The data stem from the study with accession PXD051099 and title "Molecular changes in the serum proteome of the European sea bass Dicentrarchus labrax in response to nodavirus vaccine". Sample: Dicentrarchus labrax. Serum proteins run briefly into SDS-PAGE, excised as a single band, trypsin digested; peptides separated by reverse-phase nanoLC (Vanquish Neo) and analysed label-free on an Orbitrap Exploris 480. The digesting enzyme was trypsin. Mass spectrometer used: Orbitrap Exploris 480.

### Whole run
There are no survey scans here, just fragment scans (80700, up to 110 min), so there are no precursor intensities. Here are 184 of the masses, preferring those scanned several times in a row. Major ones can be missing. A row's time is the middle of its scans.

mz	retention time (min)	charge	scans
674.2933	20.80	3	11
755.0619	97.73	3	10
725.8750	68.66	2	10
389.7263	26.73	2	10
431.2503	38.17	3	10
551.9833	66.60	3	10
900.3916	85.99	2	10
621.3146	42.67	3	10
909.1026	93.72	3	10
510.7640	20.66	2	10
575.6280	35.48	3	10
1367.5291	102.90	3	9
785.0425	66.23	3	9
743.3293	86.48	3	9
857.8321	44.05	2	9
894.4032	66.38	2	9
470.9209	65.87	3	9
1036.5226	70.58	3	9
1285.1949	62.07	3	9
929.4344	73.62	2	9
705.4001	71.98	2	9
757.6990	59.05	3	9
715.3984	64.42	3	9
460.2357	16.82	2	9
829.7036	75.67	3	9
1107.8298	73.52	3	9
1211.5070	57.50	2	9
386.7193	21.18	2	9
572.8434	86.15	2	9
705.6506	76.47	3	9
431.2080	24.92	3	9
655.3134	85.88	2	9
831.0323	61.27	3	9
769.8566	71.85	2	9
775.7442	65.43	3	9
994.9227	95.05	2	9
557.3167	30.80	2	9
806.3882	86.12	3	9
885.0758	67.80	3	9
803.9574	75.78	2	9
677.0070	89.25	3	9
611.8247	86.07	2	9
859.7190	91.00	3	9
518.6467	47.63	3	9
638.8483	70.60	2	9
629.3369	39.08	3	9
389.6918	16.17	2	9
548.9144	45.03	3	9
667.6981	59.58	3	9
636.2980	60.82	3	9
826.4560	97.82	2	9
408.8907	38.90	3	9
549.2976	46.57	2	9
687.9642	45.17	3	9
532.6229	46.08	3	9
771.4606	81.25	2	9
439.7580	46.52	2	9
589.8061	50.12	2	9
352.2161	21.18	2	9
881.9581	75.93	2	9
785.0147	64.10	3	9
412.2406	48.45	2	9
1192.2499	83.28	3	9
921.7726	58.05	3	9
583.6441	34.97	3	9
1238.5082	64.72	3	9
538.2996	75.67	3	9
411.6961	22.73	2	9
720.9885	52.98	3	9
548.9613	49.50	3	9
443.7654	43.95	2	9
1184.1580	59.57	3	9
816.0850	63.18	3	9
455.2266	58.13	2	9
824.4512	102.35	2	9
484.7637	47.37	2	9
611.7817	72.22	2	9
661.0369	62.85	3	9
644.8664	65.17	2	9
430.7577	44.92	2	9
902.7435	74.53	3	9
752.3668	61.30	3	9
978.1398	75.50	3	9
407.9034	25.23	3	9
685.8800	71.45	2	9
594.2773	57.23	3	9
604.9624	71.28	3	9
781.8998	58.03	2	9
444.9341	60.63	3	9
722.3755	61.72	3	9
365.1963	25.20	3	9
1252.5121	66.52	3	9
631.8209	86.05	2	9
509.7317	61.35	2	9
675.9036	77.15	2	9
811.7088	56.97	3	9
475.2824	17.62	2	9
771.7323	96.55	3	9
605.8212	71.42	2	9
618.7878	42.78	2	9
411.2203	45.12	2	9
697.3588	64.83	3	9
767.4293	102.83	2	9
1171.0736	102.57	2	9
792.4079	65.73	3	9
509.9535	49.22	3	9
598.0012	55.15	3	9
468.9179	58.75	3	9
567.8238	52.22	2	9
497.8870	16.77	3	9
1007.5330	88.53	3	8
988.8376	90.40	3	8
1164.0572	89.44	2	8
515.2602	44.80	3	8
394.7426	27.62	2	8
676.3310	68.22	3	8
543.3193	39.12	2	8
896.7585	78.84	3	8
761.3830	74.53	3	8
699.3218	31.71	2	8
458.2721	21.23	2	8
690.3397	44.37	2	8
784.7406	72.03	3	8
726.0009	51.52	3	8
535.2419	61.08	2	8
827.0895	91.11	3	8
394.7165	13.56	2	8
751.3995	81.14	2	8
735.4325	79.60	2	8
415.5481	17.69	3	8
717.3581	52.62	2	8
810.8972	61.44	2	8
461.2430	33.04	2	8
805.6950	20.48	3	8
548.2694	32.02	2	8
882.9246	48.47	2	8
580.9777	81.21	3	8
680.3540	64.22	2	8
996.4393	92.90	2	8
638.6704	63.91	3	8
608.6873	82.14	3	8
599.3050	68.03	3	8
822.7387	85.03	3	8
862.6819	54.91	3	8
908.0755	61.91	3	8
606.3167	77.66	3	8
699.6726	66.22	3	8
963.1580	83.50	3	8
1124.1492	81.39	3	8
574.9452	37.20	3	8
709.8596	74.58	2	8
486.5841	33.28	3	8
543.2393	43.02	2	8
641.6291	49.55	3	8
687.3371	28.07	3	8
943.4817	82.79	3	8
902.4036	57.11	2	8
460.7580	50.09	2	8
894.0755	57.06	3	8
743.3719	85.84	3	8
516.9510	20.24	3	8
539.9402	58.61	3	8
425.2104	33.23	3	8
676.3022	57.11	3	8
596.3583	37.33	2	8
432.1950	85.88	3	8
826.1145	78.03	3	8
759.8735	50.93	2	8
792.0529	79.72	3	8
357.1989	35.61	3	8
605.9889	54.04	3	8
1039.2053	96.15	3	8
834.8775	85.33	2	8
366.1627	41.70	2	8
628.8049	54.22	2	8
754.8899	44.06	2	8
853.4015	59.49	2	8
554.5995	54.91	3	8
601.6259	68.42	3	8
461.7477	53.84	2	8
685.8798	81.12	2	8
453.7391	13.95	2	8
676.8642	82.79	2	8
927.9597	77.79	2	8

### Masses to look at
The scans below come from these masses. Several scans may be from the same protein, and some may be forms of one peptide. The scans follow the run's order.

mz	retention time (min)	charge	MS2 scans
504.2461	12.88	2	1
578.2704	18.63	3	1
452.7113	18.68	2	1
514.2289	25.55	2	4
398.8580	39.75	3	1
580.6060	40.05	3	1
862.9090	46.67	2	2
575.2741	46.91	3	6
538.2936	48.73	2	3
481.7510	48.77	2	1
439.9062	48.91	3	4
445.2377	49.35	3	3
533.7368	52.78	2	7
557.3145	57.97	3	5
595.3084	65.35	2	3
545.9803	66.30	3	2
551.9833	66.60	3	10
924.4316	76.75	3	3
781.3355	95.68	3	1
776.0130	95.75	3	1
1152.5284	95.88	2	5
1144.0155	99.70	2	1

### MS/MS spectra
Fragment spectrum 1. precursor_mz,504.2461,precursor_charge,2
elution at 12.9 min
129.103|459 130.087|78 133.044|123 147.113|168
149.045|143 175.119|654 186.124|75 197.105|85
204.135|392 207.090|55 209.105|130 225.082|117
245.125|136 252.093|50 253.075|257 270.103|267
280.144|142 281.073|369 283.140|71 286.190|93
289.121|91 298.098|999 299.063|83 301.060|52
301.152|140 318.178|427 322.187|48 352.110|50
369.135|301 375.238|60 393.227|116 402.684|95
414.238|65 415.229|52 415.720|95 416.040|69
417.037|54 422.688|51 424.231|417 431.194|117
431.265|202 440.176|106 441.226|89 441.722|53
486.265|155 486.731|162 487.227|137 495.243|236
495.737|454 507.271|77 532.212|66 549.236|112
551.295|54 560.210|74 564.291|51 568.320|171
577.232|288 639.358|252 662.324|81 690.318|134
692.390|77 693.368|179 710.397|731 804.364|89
Best match: C(+57.02)HAAHLNGK
P(correct): 99%
Protein: Fibrinogen gamma chain (A0A8C4IIX8)
Annotation: 129.103 [y1-H2O], 130.087 [y1-NH3], 133.044 [a1], 147.113 [y1], 186.124 [y2-H2O], 204.135 [y2], 209.105 [int. HA], 270.103 [a2], 280.144 [int. HAA], 289.121 [b5++], 298.098 [b2], 301.152 [y3-NH3], 318.178 [y3], 322.187 [int. AHL], 369.135 [b3], 393.227 [int. AAHL], 402.684 [b7++], 414.238 [y4-NH3], 415.720 [y8-NH3++], 424.231 [y8++], 431.194 [b8++], 431.265 [y4], 440.176 [b4], 495.243 [precursor-H2O++], 495.737 [precursor-NH3++], 549.236 [a5], 551.295 [y5-NH3], 568.320 [y5], 577.232 [b5], 639.358 [y6], 662.324 [a6], 690.318 [b6], 693.368 [y7-NH3], 710.397 [y7], 804.364 [b7]

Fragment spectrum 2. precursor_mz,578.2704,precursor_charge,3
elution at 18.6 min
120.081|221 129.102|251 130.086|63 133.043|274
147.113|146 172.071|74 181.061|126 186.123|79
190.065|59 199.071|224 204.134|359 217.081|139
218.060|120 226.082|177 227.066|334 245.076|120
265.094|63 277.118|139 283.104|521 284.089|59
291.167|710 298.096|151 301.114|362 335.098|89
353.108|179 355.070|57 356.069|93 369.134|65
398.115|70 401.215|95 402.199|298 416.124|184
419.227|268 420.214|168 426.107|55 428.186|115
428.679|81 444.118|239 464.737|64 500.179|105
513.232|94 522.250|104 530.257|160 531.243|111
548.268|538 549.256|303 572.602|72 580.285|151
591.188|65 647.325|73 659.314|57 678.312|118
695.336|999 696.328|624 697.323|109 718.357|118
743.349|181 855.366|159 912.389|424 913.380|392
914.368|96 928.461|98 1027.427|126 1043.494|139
Relative to scan 1, the neutral mass is about 725.31 Da heavier. Recurring here: scan 1's b2 and b3. Moved by the same mass: that scan's y3 to 1043.494 (y9 here).
Best match: C(+57.02)HAAHLN(+0.98)GKYYQGGR
P(correct): 85%
Protein: Fibrinogen gamma chain (A0A8C4IIX8)
Annotation: 133.043 [a1], 298.096 [b2], 369.134 [b3], 464.737 [y8++], 522.250 [y9++], 572.602 [precursor-NH3+++], 580.285 [y5], 647.325 [y11++], 718.357 [y13++], 743.349 [y6], 928.461 [y8], 1043.494 [y9]

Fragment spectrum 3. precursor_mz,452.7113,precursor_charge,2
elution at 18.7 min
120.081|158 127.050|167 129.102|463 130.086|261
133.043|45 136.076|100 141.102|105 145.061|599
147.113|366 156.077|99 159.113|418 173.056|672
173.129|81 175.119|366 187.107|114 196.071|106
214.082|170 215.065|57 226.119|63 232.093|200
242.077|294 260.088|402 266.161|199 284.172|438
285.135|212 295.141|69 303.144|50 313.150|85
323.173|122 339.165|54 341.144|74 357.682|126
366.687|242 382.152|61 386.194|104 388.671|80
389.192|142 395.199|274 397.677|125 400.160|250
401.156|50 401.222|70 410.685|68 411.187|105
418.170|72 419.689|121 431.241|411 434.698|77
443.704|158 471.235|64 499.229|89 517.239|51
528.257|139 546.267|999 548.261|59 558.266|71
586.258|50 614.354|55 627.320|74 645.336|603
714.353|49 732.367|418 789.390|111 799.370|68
Best match: DGSVDFHK
P(correct): 99%
Protein: Fibrinogen gamma chain (A0A8C4IIX8)
Annotation: 120.081 [imm F], 129.102 [y1-H2O], 130.086 [y1-NH3], 145.061 [a2], 147.113 [y1], 159.113 [int. SV-CO], 173.056 [b2], 187.107 [int. SV], 232.093 [a3], 242.077 [b3-H2O], 260.088 [b3], 266.161 [y2-H2O], 284.172 [y2], 285.135 [int. FH], 323.173 [y5++], 341.144 [b4-H2O], 357.682 [y6-H2O++], 366.687 [y6++], 386.194 [y7-H2O++], 395.199 [y7++], 400.160 [int. DFH], 431.241 [y3], 443.704 [precursor-H2O++], 499.229 [int. VDFH], 528.257 [y4-H2O], 546.267 [y4], 627.320 [y5-H2O], 645.336 [y5], 714.353 [y6-H2O], 732.367 [y6], 789.390 [y7]

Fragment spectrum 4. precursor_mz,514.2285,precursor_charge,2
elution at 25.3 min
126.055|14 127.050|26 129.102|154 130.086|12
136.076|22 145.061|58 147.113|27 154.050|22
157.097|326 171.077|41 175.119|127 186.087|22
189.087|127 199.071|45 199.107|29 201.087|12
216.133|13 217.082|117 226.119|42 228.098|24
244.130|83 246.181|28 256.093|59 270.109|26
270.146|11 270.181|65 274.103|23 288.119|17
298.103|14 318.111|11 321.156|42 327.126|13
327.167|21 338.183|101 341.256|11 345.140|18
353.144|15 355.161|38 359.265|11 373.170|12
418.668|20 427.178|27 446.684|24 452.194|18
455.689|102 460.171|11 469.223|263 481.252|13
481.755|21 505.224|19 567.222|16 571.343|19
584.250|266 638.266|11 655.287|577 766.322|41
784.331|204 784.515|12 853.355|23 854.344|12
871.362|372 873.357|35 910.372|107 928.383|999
Best match: VGSEADMYR
P(correct): 99%
Protein: Fibrinogen gamma chain (A0A8C4IIX8)
Annotation: 127.050 [int. GS-H2O], 129.102 [a2], 136.076 [imm Y], 145.061 [int. GS], 157.097 [b2], 175.119 [y1], 189.087 [int. SE-CO], 199.071 [int. SE-H2O], 201.087 [int. EA], 216.133 [a3], 217.082 [int. SE], 226.119 [b3-H2O], 244.130 [b3], 256.093 [int. GSE-H2O], 270.109 [int. SEA-H2O], 274.103 [int. GSE], 288.119 [int. SEA], 318.111 [int. ADM], 321.156 [y2-NH3], 338.183 [y2], 345.140 [int. GSEA], 355.161 [b4-H2O], 373.170 [b4], 427.178 [y7-H2O++], 452.194 [y3-NH3], 455.689 [y8-H2O++], 469.223 [y3], 505.224 [precursor-H2O++], 567.222 [y4-NH3], 584.250 [y4], 638.266 [y5-NH3], 655.287 [y5], 766.322 [y6-H2O], 784.331 [y6], 871.362 [y7], 910.372 [y8-H2O], 928.383 [y8]

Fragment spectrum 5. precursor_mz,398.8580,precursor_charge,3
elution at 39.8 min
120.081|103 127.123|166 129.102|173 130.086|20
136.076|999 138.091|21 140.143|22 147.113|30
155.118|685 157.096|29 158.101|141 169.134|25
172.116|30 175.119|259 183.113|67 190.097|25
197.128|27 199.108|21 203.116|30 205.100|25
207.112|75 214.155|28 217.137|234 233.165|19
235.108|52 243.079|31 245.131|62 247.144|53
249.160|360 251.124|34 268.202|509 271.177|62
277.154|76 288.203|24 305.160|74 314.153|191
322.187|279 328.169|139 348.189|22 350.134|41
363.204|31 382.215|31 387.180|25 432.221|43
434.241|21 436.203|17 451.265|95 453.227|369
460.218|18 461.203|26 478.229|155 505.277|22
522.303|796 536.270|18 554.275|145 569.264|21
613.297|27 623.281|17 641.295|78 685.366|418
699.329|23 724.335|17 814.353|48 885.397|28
Best match: KYADYTMFR
P(correct): 99%
Protein: Fibrinogen gamma chain (A0A8C4IIX8)
Annotation: 120.081 [imm F], 136.076 [imm Y], 175.119 [y1], 305.160 [y2-NH3], 322.187 [y2], 350.134 [int. YAD], 363.204 [b3], 436.203 [y3-NH3], 453.227 [y3], 460.218 [b4-H2O], 461.203 [b4-NH3], 478.229 [b4], 536.270 [y4-H2O], 554.275 [y4], 613.297 [a5], 623.281 [b5-H2O], 641.295 [b5], 699.329 [y5-H2O], 724.335 [b6-H2O], 814.353 [y6-H2O], 885.397 [y7-H2O]

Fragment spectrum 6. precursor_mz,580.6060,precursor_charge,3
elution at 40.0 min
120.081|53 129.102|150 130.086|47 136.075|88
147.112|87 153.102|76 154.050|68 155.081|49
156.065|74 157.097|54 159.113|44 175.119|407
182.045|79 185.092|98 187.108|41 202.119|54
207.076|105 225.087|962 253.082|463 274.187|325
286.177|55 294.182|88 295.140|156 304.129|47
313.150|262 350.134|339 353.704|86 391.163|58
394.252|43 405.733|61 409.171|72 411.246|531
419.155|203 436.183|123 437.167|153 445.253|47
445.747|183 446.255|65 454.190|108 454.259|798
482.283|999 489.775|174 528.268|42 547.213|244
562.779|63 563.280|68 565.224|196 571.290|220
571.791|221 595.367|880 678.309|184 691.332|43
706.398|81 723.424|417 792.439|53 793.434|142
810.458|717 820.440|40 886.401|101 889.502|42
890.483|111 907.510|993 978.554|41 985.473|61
Best match: unidentified

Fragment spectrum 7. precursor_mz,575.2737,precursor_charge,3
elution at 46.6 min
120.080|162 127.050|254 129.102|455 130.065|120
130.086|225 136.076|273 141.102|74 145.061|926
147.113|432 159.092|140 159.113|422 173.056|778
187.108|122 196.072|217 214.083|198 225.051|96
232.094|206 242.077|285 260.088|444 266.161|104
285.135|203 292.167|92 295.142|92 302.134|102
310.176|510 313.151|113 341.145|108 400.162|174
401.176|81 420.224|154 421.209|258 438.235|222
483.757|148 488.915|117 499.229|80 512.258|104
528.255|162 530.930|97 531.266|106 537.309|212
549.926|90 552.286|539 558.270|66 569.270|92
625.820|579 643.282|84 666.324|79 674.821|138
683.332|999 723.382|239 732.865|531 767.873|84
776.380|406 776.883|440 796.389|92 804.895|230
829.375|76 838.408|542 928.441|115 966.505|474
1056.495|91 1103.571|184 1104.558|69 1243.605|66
Compared with scan 3, the neutral mass is about 819.39 Da heavier. The peaks in common include that scan's b2, b3 and y1. Moved by the same mass, divided by the ion's charge: that scan's y2 to 1103.571 (y8 here), y5++ to 732.865 (y11++ here), y6++ to 776.380 (y12++ here), y7++ to 804.895 (y13++ here).
Best match: DGSVDFHKDWVQYK
P(correct): 99%
Protein: Fibrinogen gamma chain (A0A8C4IIX8)
Annotation: 120.080 [imm F], 129.102 [y1-H2O], 130.086 [y1-NH3], 136.076 [imm Y], 145.061 [a2], 147.113 [y1], 159.092 [imm W], 159.113 [int. SV-CO], 173.056 [b2], 187.108 [int. SV], 232.094 [a3], 242.077 [b3-H2O], 260.088 [b3], 266.161 [int. HK], 285.135 [int. FH], 292.167 [y2-H2O], 302.134 [int. SVD], 310.176 [y2], 341.145 [b4-H2O], 400.162 [int. DFH], 420.224 [y3-H2O], 421.209 [y3-NH3], 438.235 [y3], 483.757 [y7++], 488.915 [y11+++], 499.229 [int. VDFH], 528.255 [int. DFHK], 552.286 [y8++], 569.270 [precursor-H2O+++], 625.820 [y9++], 674.821 [y10-NH3++], 683.332 [y10++], 723.382 [y5], 732.865 [y11++], 767.873 [y12-NH3++], 776.380 [y12++], 776.883 [y12++ M+1], 804.895 [y13++], 838.408 [y6], 966.505 [y7], 1103.571 [y8]

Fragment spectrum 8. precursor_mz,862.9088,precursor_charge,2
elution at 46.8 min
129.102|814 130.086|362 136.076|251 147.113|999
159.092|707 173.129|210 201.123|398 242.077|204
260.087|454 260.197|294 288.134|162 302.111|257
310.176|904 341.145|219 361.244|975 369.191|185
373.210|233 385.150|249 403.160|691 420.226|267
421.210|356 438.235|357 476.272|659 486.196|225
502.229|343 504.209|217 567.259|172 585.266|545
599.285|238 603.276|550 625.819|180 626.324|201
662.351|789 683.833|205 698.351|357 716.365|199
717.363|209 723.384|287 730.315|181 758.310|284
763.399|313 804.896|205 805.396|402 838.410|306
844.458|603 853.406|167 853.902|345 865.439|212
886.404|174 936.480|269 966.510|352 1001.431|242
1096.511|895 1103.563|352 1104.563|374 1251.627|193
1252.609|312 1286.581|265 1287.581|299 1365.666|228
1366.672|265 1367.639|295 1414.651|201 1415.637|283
Best match: DGSVDFHKDWVQYK isolated at M+1
P(correct): 99%
Protein: Fibrinogen gamma chain (A0A8C4IIX8)
Annotation: 129.102 [y1-H2O], 130.086 [y1-NH3], 136.076 [imm Y], 147.113 [y1], 159.092 [imm W], 242.077 [b3-H2O], 260.087 [b3], 310.176 [y2], 341.145 [b4-H2O], 420.226 [y3-H2O], 421.210 [y3-NH3], 438.235 [y3], 625.819 [y9++], 626.324 [y9++ M+1], 723.384 [y5], 730.315 [a7], 758.310 [b7], 804.896 [y13++], 805.396 [y13++ M+1], 838.410 [y6], 853.406 [precursor-H2O++], 853.902 [precursor-NH3++], 886.404 [b8], 966.510 [y7], 1001.431 [b9], 1103.563 [y8], 1104.563 [y8 M+1], 1286.581 [b11], 1287.581 [b11 M+1], 1365.666 [y10], 1366.672 [y10 M+1], 1414.651 [b12]

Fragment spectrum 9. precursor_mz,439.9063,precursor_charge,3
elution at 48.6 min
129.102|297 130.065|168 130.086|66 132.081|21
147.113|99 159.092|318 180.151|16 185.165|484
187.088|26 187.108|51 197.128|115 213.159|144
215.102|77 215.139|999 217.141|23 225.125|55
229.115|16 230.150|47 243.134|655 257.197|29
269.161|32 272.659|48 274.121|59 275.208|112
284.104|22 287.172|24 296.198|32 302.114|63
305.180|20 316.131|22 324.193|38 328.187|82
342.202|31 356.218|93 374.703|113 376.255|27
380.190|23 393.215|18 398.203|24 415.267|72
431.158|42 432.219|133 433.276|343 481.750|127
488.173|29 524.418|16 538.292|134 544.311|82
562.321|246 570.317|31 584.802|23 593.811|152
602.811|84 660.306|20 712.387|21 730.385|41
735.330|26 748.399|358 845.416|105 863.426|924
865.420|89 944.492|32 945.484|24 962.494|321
Best match: IELVDWEGTKK
P(correct): 99%
Protein: Fibrinogen gamma chain (A0A8C4IIX8)
Annotation: 129.102 [y1-H2O], 130.086 [y1-NH3], 147.113 [y1], 159.092 [imm W], 185.165 [int. LV-CO], 187.108 [int. VD-CO], 213.159 [int. LV], 215.102 [int. VD], 215.139 [a2], 217.141 [y4++], 225.125 [b2-H2O], 230.150 [int. TK], 243.134 [b2], 257.197 [y2-H2O], 269.161 [int. GTK-H2O], 272.659 [y5-H2O++], 274.121 [int. DW-CO], 275.208 [y2], 287.172 [int. GTK], 302.114 [int. DW], 316.131 [int. WE], 324.193 [int. ELV-H2O], 328.187 [int. LVD], 342.202 [int. ELV], 356.218 [b3], 374.703 [y6++], 376.255 [y3], 415.267 [y4-H2O], 431.158 [int. DWE], 432.219 [y7++], 433.276 [y4], 481.750 [y8++], 538.292 [y9++], 544.311 [y5-H2O], 562.321 [y5], 570.317 [b5], 593.811 [y10-H2O++], 602.811 [y10++], 730.385 [y6-H2O], 748.399 [y6], 845.416 [y7-H2O], 863.426 [y7], 944.492 [y8-H2O], 962.494 [y8]

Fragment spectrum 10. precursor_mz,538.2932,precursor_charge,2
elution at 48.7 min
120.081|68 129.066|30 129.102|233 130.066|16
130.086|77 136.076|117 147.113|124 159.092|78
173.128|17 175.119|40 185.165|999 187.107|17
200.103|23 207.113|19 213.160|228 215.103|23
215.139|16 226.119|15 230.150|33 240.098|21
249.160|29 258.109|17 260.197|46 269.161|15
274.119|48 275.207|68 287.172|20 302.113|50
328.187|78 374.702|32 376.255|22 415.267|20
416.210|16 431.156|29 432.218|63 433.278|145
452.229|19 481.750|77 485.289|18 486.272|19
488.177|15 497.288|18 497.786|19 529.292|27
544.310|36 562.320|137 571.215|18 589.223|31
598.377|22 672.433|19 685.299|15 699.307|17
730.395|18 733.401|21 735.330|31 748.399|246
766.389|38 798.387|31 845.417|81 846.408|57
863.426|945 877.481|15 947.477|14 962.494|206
Against scan 9, this peptide measures about 242.13 Da lighter. Shared peaks include that scan's y4, y5, y6, y6++, y7, y7++, y8 and y8++. Shifted by that mass: scan 9's b5 to 328.187 (b3 here).
Best match: LVDWEGTKK
P(correct): 99%
Protein: Fibrinogen gamma chain (A0A8C4IIX8)
Annotation: 129.102 [y1-H2O], 130.086 [y1-NH3], 147.113 [y1], 159.092 [imm W], 185.165 [a2], 187.107 [int. VD-CO], 213.160 [b2], 215.103 [int. VD], 230.150 [int. TK], 269.161 [int. GTK-H2O], 274.119 [int. DW-CO], 275.207 [y2], 287.172 [int. GTK], 302.113 [int. DW], 328.187 [b3], 374.702 [y6++], 376.255 [y3], 415.267 [y4-H2O], 431.156 [int. DWE], 432.218 [y7++], 433.278 [y4], 481.750 [y8++], 488.177 [int. DWEG], 529.292 [precursor-H2O++], 544.310 [y5-H2O], 562.320 [y5], 730.395 [y6-H2O], 748.399 [y6], 845.417 [y7-H2O], 846.408 [y7-NH3], 863.426 [y7], 962.494 [y8]

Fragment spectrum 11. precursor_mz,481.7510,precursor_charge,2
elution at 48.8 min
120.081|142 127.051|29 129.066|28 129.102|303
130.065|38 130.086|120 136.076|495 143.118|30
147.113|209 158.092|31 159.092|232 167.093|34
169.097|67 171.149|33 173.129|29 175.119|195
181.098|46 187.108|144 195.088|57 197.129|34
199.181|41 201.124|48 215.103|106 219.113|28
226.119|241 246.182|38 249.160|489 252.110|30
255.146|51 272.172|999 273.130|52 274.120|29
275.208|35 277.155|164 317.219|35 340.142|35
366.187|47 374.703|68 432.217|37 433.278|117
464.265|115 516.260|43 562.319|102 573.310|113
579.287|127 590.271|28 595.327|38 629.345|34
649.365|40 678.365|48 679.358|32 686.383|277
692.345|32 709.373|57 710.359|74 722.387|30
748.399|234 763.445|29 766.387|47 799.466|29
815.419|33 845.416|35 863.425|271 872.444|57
Against scan 10, the neutral mass is about 113.08 Da lighter. Shared peaks include scan 10's y1, y2, y4, y5, y6, y6++, y7 and y7++. Moved by the same mass: that scan's b3 to 215.103 (b2 here).
Best match: VDWEGTKK
P(correct): 99%
Protein: Fibrinogen gamma chain (A0A8C4IIX8)
Annotation: 129.102 [y1-H2O], 130.086 [y1-NH3], 147.113 [y1], 159.092 [imm W], 187.108 [a2], 215.103 [b2], 275.208 [y2], 366.187 [y6-NH3++], 374.703 [y6++], 432.217 [y7++], 433.278 [y4], 562.319 [y5], 748.399 [y6], 845.416 [y7-H2O], 863.425 [y7]

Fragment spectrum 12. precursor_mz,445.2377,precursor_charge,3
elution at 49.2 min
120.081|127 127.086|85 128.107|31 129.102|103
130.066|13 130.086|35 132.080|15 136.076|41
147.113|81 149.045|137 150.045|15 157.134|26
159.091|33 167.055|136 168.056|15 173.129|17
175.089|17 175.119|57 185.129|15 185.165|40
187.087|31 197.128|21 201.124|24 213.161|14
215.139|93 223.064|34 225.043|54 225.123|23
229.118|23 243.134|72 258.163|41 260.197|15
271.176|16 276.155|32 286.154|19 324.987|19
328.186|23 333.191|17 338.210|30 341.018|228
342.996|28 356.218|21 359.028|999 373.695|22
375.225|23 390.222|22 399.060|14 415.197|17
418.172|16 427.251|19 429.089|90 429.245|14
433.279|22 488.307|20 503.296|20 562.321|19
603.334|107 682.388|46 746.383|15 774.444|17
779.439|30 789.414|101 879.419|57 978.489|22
Against scan 9, this peptide measures about 15.99 Da heavier. Recurring here: scan 9's b2, b3, y1, y4 and y5. Shifted by that mass: scan 9's y7 to 879.419, y8 to 978.489.
Best match: IELVDW(+15.99)EGTKK
P(correct): 75%
Protein: Fibrinogen gamma chain (A0A8C4IIX8), if the peptide is right
Annotation: 129.102 [y1-H2O], 130.086 [y1-NH3], 147.113 [y1], 159.091 [imm W], 215.139 [a2], 225.123 [b2-H2O], 243.134 [b2], 338.210 [b3-H2O], 356.218 [b3], 373.695 [y6-H2O++], 433.279 [y4], 562.321 [y5], 746.383 [y6-H2O], 879.419 [y7], 978.489 [y8]

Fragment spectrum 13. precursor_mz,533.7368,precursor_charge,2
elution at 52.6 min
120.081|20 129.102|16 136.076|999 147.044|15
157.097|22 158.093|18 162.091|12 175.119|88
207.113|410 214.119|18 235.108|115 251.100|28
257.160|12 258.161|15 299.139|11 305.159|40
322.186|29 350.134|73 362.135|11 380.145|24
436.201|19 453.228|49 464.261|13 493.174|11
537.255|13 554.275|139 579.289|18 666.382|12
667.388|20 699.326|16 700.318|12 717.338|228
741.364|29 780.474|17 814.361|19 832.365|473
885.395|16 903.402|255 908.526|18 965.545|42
Against scan 5, this peptide measures about 128.09 Da lighter. Recurring here: scan 5's y1, y2, y3 and y4. Moved by the same mass: that scan's b3 to 235.108 (b2 here), b4 to 350.134 (b3 here).
Best match: YADYTMFR
P(correct): 99%
Protein: Fibrinogen gamma chain (A0A8C4IIX8)
Annotation: 120.081 [imm F], 136.076 [imm Y], 158.093 [y1-NH3], 175.119 [y1], 207.113 [a2], 235.108 [b2], 305.159 [y2-NH3], 322.186 [y2], 350.134 [b3], 362.135 [int. DYT-H2O], 380.145 [int. DYT], 436.201 [y3-NH3], 453.228 [y3], 554.275 [y4], 699.326 [y5-H2O], 700.318 [y5-NH3], 717.338 [y5], 814.361 [y6-H2O], 832.365 [y6], 885.395 [y7-H2O], 903.402 [y7]

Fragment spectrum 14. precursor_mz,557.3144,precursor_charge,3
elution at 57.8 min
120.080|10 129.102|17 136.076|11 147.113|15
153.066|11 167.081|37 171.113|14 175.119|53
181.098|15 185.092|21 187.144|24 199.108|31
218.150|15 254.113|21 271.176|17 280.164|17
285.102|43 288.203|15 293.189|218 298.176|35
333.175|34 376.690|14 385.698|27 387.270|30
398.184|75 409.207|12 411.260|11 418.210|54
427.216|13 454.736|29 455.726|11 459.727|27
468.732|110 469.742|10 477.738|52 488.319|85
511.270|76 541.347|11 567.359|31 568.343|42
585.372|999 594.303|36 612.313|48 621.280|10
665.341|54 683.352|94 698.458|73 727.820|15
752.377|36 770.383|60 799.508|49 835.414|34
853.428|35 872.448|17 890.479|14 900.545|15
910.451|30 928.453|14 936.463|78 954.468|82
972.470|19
Best match: M(+15.99)HLLTASTTIPTVLR
P(correct): 99%
Protein: Fibrinogen gamma chain (A0A8C4IIX8)
Annotation: 171.113 [int. PT-CO], 175.119 [y1], 181.098 [int. PT-H2O], 199.108 [int. PT], 271.176 [y2-NH3], 280.164 [int. PTV-H2O], 285.102 [b2], 288.203 [y2], 293.189 [y5++], 298.176 [int. PTV], 333.175 [b6-H2O++], 376.690 [b7-H2O++], 385.698 [b7++], 387.270 [y3], 398.184 [b3], 411.260 [int. IPTV], 427.216 [b8-H2O++], 477.738 [b9-H2O++], 488.319 [y4], 511.270 [b4], 567.359 [y5-H2O], 568.343 [y5-NH3], 585.372 [y5], 594.303 [b5-H2O], 612.313 [b5], 665.341 [b6-H2O], 683.352 [b6], 698.458 [y6], 752.377 [b7-H2O], 770.383 [b7], 799.508 [y7], 853.428 [b8-H2O], 900.545 [y8], 954.468 [b9-H2O], 972.470 [b9]

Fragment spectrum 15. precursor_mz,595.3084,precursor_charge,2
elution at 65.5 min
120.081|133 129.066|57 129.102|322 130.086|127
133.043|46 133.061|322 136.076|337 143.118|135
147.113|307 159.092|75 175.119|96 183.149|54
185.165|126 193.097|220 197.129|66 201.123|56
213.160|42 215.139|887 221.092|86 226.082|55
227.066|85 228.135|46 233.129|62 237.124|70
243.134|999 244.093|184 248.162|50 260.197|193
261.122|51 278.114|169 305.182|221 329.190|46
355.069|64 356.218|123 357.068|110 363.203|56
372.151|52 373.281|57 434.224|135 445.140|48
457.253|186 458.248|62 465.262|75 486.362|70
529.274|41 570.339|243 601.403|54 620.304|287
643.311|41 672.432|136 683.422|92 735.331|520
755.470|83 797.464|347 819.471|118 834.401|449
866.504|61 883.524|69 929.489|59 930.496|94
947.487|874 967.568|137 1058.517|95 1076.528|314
Compared with scan 9, this peptide measures about 128.09 Da lighter. Shared peaks include scan 9's b2, b3 and y1. Moved by the same mass: scan 9's y3 to 248.162 (y2 here), y4 to 305.182 (y3 here), y5 to 434.224 (y4 here), y6 to 620.304 (y5 here), y7 to 735.331 (y6 here).
Best match: IELVDWEGTK
P(correct): 99%
Protein: Fibrinogen gamma chain (A0A8C4IIX8)
Annotation: 129.102 [y1-H2O], 130.086 [y1-NH3], 147.113 [y1], 159.092 [imm W], 185.165 [int. LV-CO], 213.160 [int. LV], 215.139 [a2], 243.134 [b2], 248.162 [y2], 305.182 [y3], 356.218 [b3], 434.224 [y4], 620.304 [y5], 735.331 [y6], 834.401 [y7], 947.487 [y8], 1058.517 [y9-H2O], 1076.528 [y9]
Likely interfering peptide: DQQM(+15.99)ADLILK, 2+, precursor 595.81. Ions: 244.093 [b2], 260.197 [y2], 372.151 [b3], 373.281 [y3], 486.362 [y4], 672.432 [y6]

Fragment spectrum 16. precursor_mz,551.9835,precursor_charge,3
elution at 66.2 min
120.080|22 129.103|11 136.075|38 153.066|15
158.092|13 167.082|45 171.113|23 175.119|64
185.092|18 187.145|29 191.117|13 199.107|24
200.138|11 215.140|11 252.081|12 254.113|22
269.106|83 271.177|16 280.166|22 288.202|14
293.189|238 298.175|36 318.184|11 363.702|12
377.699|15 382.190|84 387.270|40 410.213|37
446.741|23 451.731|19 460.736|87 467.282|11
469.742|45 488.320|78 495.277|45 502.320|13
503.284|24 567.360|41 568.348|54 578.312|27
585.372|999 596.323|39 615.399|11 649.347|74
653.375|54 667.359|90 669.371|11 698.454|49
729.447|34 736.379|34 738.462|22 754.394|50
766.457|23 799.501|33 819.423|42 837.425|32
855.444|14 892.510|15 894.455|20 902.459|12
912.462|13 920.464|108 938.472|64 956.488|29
Relative to scan 14, the neutral mass is about 15.99 Da lighter. The peaks in common include that scan's y1, y2, y3, y4, y5, y5++, y6 and y7. Moved by the same mass: that scan's b2 to 269.106, b3 to 382.190, b4 to 495.277, b5 to 596.323, b6 to 667.359.
Best match: MHLLTASTTIPTVLR
P(correct): 99%
Protein: Fibrinogen gamma chain (A0A8C4IIX8)
Annotation: 158.092 [y1-NH3], 171.113 [int. PT-CO], 175.119 [y1], 187.145 [int. LT-CO], 199.107 [int. PT], 215.140 [int. LT], 269.106 [b2], 271.177 [y2-NH3], 280.166 [int. PTV-H2O], 288.202 [y2], 293.189 [y5++], 298.175 [int. PTV], 377.699 [b7++], 382.190 [b3], 387.270 [y3], 467.282 [a4], 469.742 [b9-H2O++], 488.320 [y4], 495.277 [b4], 567.360 [y5-H2O], 568.348 [y5-NH3], 578.312 [b5-H2O], 585.372 [y5], 596.323 [b5], 649.347 [b6-H2O], 667.359 [b6], 698.454 [y6], 736.379 [b7-H2O], 754.394 [b7], 799.501 [y7], 837.425 [b8-H2O], 855.444 [b8], 938.472 [b9-H2O], 956.488 [b9]

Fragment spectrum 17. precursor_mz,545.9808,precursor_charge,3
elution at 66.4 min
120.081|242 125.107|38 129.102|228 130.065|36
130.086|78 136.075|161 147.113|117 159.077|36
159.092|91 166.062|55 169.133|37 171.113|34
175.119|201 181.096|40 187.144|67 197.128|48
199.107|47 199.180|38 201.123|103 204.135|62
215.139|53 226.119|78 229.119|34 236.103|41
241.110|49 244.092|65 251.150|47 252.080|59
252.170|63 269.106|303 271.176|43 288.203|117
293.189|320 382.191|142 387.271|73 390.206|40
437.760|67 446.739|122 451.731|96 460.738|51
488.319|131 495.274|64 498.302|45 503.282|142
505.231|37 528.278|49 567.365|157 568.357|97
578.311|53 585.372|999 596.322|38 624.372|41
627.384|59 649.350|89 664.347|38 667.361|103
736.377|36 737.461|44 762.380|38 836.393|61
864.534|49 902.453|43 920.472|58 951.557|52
Best match: unidentified

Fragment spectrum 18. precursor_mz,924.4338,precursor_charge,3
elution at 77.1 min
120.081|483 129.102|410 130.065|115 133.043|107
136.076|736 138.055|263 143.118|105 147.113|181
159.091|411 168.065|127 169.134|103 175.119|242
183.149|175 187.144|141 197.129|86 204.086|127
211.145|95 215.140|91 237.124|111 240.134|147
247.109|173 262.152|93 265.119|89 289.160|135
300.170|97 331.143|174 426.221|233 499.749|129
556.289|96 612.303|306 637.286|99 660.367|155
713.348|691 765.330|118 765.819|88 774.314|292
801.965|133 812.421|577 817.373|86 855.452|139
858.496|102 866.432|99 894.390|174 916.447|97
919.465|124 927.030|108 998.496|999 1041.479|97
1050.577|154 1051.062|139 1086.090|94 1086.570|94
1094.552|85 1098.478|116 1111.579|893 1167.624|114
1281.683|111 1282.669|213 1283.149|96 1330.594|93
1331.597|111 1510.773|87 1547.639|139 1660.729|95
Best match: YTEKDAGEFGYDNGIIWVTWHNR
P(correct): 99%
Protein: Fibrinogen gamma chain (A0A8C4IIX8)
Annotation: 120.081 [imm F], 136.076 [imm Y], 159.091 [imm W], 175.119 [y1], 237.124 [a2], 247.109 [b2-H2O], 265.119 [b2], 289.160 [y2], 300.170 [int. IW], 426.221 [y3], 499.749 [y7++], 556.289 [y8++], 612.303 [y4], 637.286 [b5], 713.348 [y5], 765.330 [b7], 765.819 [b14-NH3++], 774.314 [b14++], 812.421 [y6], 894.390 [b8], 998.496 [y7], 1094.552 [y8-NH3], 1098.478 [b10], 1111.579 [y8], 1281.683 [y10], 1510.773 [y12], 1547.639 [b14], 1660.729 [b15]

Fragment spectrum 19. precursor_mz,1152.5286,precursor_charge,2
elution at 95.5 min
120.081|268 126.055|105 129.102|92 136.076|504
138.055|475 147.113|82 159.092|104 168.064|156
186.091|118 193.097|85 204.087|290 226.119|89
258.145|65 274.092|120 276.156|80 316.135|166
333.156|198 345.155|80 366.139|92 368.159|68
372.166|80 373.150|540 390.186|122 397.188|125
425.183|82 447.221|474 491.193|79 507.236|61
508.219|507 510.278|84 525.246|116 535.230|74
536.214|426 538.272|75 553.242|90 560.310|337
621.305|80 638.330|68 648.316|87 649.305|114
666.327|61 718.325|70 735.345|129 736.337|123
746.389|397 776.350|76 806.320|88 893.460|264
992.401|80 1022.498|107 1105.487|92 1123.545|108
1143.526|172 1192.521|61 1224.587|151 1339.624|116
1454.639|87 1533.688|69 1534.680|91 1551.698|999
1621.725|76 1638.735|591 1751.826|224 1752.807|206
Best match: QGFGYLSPDDTTEFWLGNEK
P(correct): 99%
Protein: Fibrinogen gamma chain (A0A8C4IIX8)
Annotation: 120.081 [imm F], 129.102 [y1-H2O], 136.076 [imm Y], 147.113 [y1], 159.092 [imm W], 258.145 [y2-H2O], 276.156 [y2], 316.135 [b3-NH3], 333.156 [b3], 368.159 [int. FGY], 372.166 [b4-H2O], 373.150 [b4-NH3], 425.183 [int. GFGY], 447.221 [y4], 525.246 [a5], 535.230 [b5-H2O], 536.214 [b5-NH3], 553.242 [b5], 560.310 [y5], 638.330 [a6], 648.316 [b6-H2O], 649.305 [b6-NH3], 666.327 [b6], 735.345 [b7-H2O], 736.337 [b7-NH3], 746.389 [y6], 776.350 [y13++], 893.460 [y7], 1022.498 [y8], 1123.545 [y9], 1143.526 [precursor-H2O++], 1224.587 [y10], 1339.624 [y11], 1454.639 [y12], 1533.688 [y13-H2O], 1534.680 [y13-NH3], 1551.698 [y13], 1621.725 [y14-NH3], 1638.735 [y14], 1751.826 [y15]

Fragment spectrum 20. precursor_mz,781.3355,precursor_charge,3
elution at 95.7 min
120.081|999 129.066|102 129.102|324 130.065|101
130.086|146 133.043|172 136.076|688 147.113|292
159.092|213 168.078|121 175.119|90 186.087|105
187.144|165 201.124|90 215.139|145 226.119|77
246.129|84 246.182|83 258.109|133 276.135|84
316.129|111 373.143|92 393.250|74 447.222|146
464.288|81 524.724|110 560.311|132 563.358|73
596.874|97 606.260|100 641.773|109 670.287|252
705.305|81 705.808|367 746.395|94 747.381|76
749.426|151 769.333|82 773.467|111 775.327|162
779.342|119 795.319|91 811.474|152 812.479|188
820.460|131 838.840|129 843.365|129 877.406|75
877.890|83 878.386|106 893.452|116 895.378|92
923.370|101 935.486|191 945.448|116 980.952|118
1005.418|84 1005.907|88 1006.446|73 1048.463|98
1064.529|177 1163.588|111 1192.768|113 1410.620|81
Relative to scan 19, this peptide measures about 37.94 Da heavier. The peaks in common include scan 19's y1, y4, y5, y6 and y7. Moved by the same mass, divided by the ion's charge: that scan's y13++ to 795.319.
Best match: QGFGYLSPDDTTEFWLGNEK, carrying a calcium ion in place of two protons (+37.947 Da) at an undetermined site
P(correct): 90%
Protein: Fibrinogen gamma chain (A0A8C4IIX8)
Annotation: 120.081 [imm F], 129.102 [y1-H2O], 130.086 [y1-NH3], 136.076 [imm Y], 147.113 [y1], 159.092 [imm W], 168.078 [b2-H2O], 186.087 [b2], 316.129 [b3-NH3], 447.222 [y4], 560.311 [y5], 746.395 [y6], 775.327 [precursor-H2O+++], 795.319 [y13++], 838.840 [y14++], 893.452 [y7], 895.378 [y15++], 1005.418 [y17++]

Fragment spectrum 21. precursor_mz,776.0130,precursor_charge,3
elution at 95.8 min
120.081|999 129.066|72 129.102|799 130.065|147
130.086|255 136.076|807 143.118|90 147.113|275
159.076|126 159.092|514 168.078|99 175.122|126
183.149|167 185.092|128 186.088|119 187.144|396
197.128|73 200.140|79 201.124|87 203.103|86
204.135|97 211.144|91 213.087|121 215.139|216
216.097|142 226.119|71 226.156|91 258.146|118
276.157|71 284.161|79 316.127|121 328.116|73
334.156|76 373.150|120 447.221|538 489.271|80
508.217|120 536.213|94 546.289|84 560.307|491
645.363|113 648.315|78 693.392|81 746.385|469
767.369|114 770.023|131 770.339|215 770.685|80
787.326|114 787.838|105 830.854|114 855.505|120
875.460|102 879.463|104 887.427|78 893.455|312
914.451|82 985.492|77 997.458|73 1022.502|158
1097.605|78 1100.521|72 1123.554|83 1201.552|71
Relative to scan 19, the neutral mass is about 21.97 Da heavier. Shared peaks include that scan's y1, y2, y4, y5, y6, y7, y8 and y9.
Best match: QGFGYLSPDDTTEFWLGNEK and a sodium ion in place of a proton (+21.982 Da), position not fixed by the fragments
P(correct): 90%
Protein: Fibrinogen gamma chain (A0A8C4IIX8)
Annotation: 120.081 [imm F], 129.102 [y1-H2O], 130.086 [y1-NH3], 136.076 [imm Y], 147.113 [y1], 159.092 [imm W], 168.078 [b2-H2O], 185.092 [int. SP], 186.088 [b2], 201.124 [int. LS], 203.103 [int. TT], 258.146 [y2-H2O], 276.157 [y2], 316.127 [b3-NH3], 334.156 [int. FW], 373.150 [b4-NH3], 447.221 [y4], 536.213 [b5-NH3], 560.307 [y5], 648.315 [b6-H2O], 746.385 [y6], 770.023 [precursor-H2O+++], 770.339 [precursor-NH3+++], 830.854 [y14++], 875.460 [y7-H2O], 893.455 [y7], 997.458 [y17++], 1022.502 [y8], 1123.554 [y9]

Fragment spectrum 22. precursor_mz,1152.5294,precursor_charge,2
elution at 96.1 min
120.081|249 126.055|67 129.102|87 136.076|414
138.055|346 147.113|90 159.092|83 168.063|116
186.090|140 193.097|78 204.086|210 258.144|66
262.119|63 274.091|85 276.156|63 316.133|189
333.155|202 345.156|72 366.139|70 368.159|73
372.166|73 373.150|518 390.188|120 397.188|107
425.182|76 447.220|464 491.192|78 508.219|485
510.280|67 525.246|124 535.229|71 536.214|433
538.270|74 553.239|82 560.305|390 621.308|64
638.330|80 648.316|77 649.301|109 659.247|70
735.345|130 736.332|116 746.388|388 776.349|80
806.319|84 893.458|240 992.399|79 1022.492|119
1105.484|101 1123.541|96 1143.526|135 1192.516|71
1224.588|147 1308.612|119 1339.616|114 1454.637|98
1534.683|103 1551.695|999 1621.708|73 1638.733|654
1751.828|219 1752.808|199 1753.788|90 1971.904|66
Same precursor as scan 19. Shared peaks include that scan's y9, y10, y11, y12, y13, y13++, y14 and y15.
Best match: QGFGYLSPDDTTEFWLGNEK
P(correct): 99%
Protein: Fibrinogen gamma chain (A0A8C4IIX8)
Annotation: 120.081 [imm F], 129.102 [y1-H2O], 136.076 [imm Y], 147.113 [y1], 159.092 [imm W], 186.090 [b2], 258.144 [y2-H2O], 262.119 [int. GFG], 276.156 [y2], 316.133 [b3-NH3], 333.155 [b3], 368.159 [int. FGY], 372.166 [b4-H2O], 373.150 [b4-NH3], 425.182 [int. GFGY], 447.220 [y4], 525.246 [a5], 535.229 [b5-H2O], 536.214 [b5-NH3], 553.239 [b5], 560.305 [y5], 648.316 [b6-H2O], 649.301 [b6-NH3], 735.345 [b7-H2O], 736.332 [b7-NH3], 746.388 [y6], 776.349 [y13++], 893.458 [y7], 1022.492 [y8], 1123.541 [y9], 1143.526 [precursor-H2O++], 1224.588 [y10], 1339.616 [y11], 1454.637 [y12], 1534.683 [y13-NH3], 1551.695 [y13], 1621.708 [y14-NH3], 1638.733 [y14], 1751.828 [y15], 1971.904 [y17]

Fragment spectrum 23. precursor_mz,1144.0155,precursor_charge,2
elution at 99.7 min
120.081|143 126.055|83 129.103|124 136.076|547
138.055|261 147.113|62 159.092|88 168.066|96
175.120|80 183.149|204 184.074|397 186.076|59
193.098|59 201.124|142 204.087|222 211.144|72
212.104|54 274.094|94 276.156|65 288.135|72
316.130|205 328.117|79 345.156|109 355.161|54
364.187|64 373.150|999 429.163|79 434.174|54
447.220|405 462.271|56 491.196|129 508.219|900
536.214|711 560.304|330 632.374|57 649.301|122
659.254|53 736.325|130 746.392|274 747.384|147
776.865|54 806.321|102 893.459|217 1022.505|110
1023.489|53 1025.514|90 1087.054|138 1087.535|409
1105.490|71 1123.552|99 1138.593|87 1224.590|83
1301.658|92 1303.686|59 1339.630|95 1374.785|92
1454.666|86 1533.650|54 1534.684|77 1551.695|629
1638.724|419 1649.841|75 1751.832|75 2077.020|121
Compared with scan 19, this peptide measures about 17.03 Da lighter. Recurring here: scan 19's y8, y9, y10, y11, y12, y13, y14 and y15. Shifted by that mass: that scan's b3 to 316.130, b5 to 536.214, b6 to 649.301.
Best match: (-17.03)-QGFGYLSPDDTTEFWLGNEK
P(correct): 99%
Protein: Fibrinogen gamma chain (A0A8C4IIX8)
Annotation: 120.081 [imm F], 129.103 [y1-H2O], 136.076 [imm Y], 147.113 [y1], 159.092 [imm W], 201.124 [int. LS], 276.156 [y2], 288.135 [a3], 316.130 [b3], 328.117 [int. PDD], 345.156 [a4], 364.187 [int. YLS], 373.150 [b4], 429.163 [int. PDDT], 447.220 [y4], 508.219 [a5], 536.214 [b5], 560.304 [y5], 649.301 [b6], 659.254 [int. PDDTTE], 736.325 [b7], 746.392 [y6], 893.459 [y7], 1022.505 [y8], 1123.552 [y9], 1224.590 [y10], 1339.630 [y11], 1454.666 [y12], 1534.684 [y13-NH3], 1551.695 [y13], 1638.724 [y14], 1751.832 [y15]

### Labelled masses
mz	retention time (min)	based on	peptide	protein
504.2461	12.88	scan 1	C(+57.02)HAAHLNGK	Fibrinogen gamma chain (A0A8C4IIX8)
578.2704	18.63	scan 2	C(+57.02)HAAHLN(+0.98)GKYYQGGR	Fibrinogen gamma chain (A0A8C4IIX8)
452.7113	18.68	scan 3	DGSVDFHK	Fibrinogen gamma chain (A0A8C4IIX8)
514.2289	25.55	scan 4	VGSEADMYR	Fibrinogen gamma chain (A0A8C4IIX8)
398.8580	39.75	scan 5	KYADYTMFR	Fibrinogen gamma chain (A0A8C4IIX8)
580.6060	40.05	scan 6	not assigned	-
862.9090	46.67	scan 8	DGSVDFHKDWVQYK isolated at M+1	Fibrinogen gamma chain (A0A8C4IIX8)
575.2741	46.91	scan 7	DGSVDFHKDWVQYK	Fibrinogen gamma chain (A0A8C4IIX8)
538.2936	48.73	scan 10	LVDWEGTKK	Fibrinogen gamma chain (A0A8C4IIX8)
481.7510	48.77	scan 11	VDWEGTKK	Fibrinogen gamma chain (A0A8C4IIX8)
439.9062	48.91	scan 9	IELVDWEGTKK	Fibrinogen gamma chain (A0A8C4IIX8)
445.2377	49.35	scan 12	IELVDW(+15.99)EGTKK (uncertain)	Fibrinogen gamma chain (A0A8C4IIX8), if the peptide is right
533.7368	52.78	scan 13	YADYTMFR	Fibrinogen gamma chain (A0A8C4IIX8)
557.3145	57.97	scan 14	M(+15.99)HLLTASTTIPTVLR	Fibrinogen gamma chain (A0A8C4IIX8)
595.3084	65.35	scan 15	IELVDWEGTK	Fibrinogen gamma chain (A0A8C4IIX8)
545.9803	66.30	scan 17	not assigned	-
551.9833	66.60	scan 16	MHLLTASTTIPTVLR	Fibrinogen gamma chain (A0A8C4IIX8)
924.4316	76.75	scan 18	YTEKDAGEFGYDNGIIWVTWHNR	Fibrinogen gamma chain (A0A8C4IIX8)
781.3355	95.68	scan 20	QGFGYLSPDDTTEFWLGNEK plus a calcium ion in place of two protons (+37.947 Da), site not determined	Fibrinogen gamma chain (A0A8C4IIX8)
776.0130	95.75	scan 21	QGFGYLSPDDTTEFWLGNEK with a sodium ion in place of a proton (+21.982 Da); the site is not settled	Fibrinogen gamma chain (A0A8C4IIX8)
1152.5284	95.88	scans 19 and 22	QGFGYLSPDDTTEFWLGNEK	Fibrinogen gamma chain (A0A8C4IIX8)
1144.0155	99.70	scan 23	(-17.03)-QGFGYLSPDDTTEFWLGNEK	Fibrinogen gamma chain (A0A8C4IIX8)

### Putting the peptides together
- Scans 1, 2, 3, 4, 5, 7, 8, 9, 10, 11, 13, 14, 15, 16, 18, 19, 20, 21, 22 and 23: 14 peptides of Fibrinogen gamma chain (A0A8C4IIX8). These scans cover residues 219-295 and 359-396 of its 431 residues. Scan 12 may belong here too.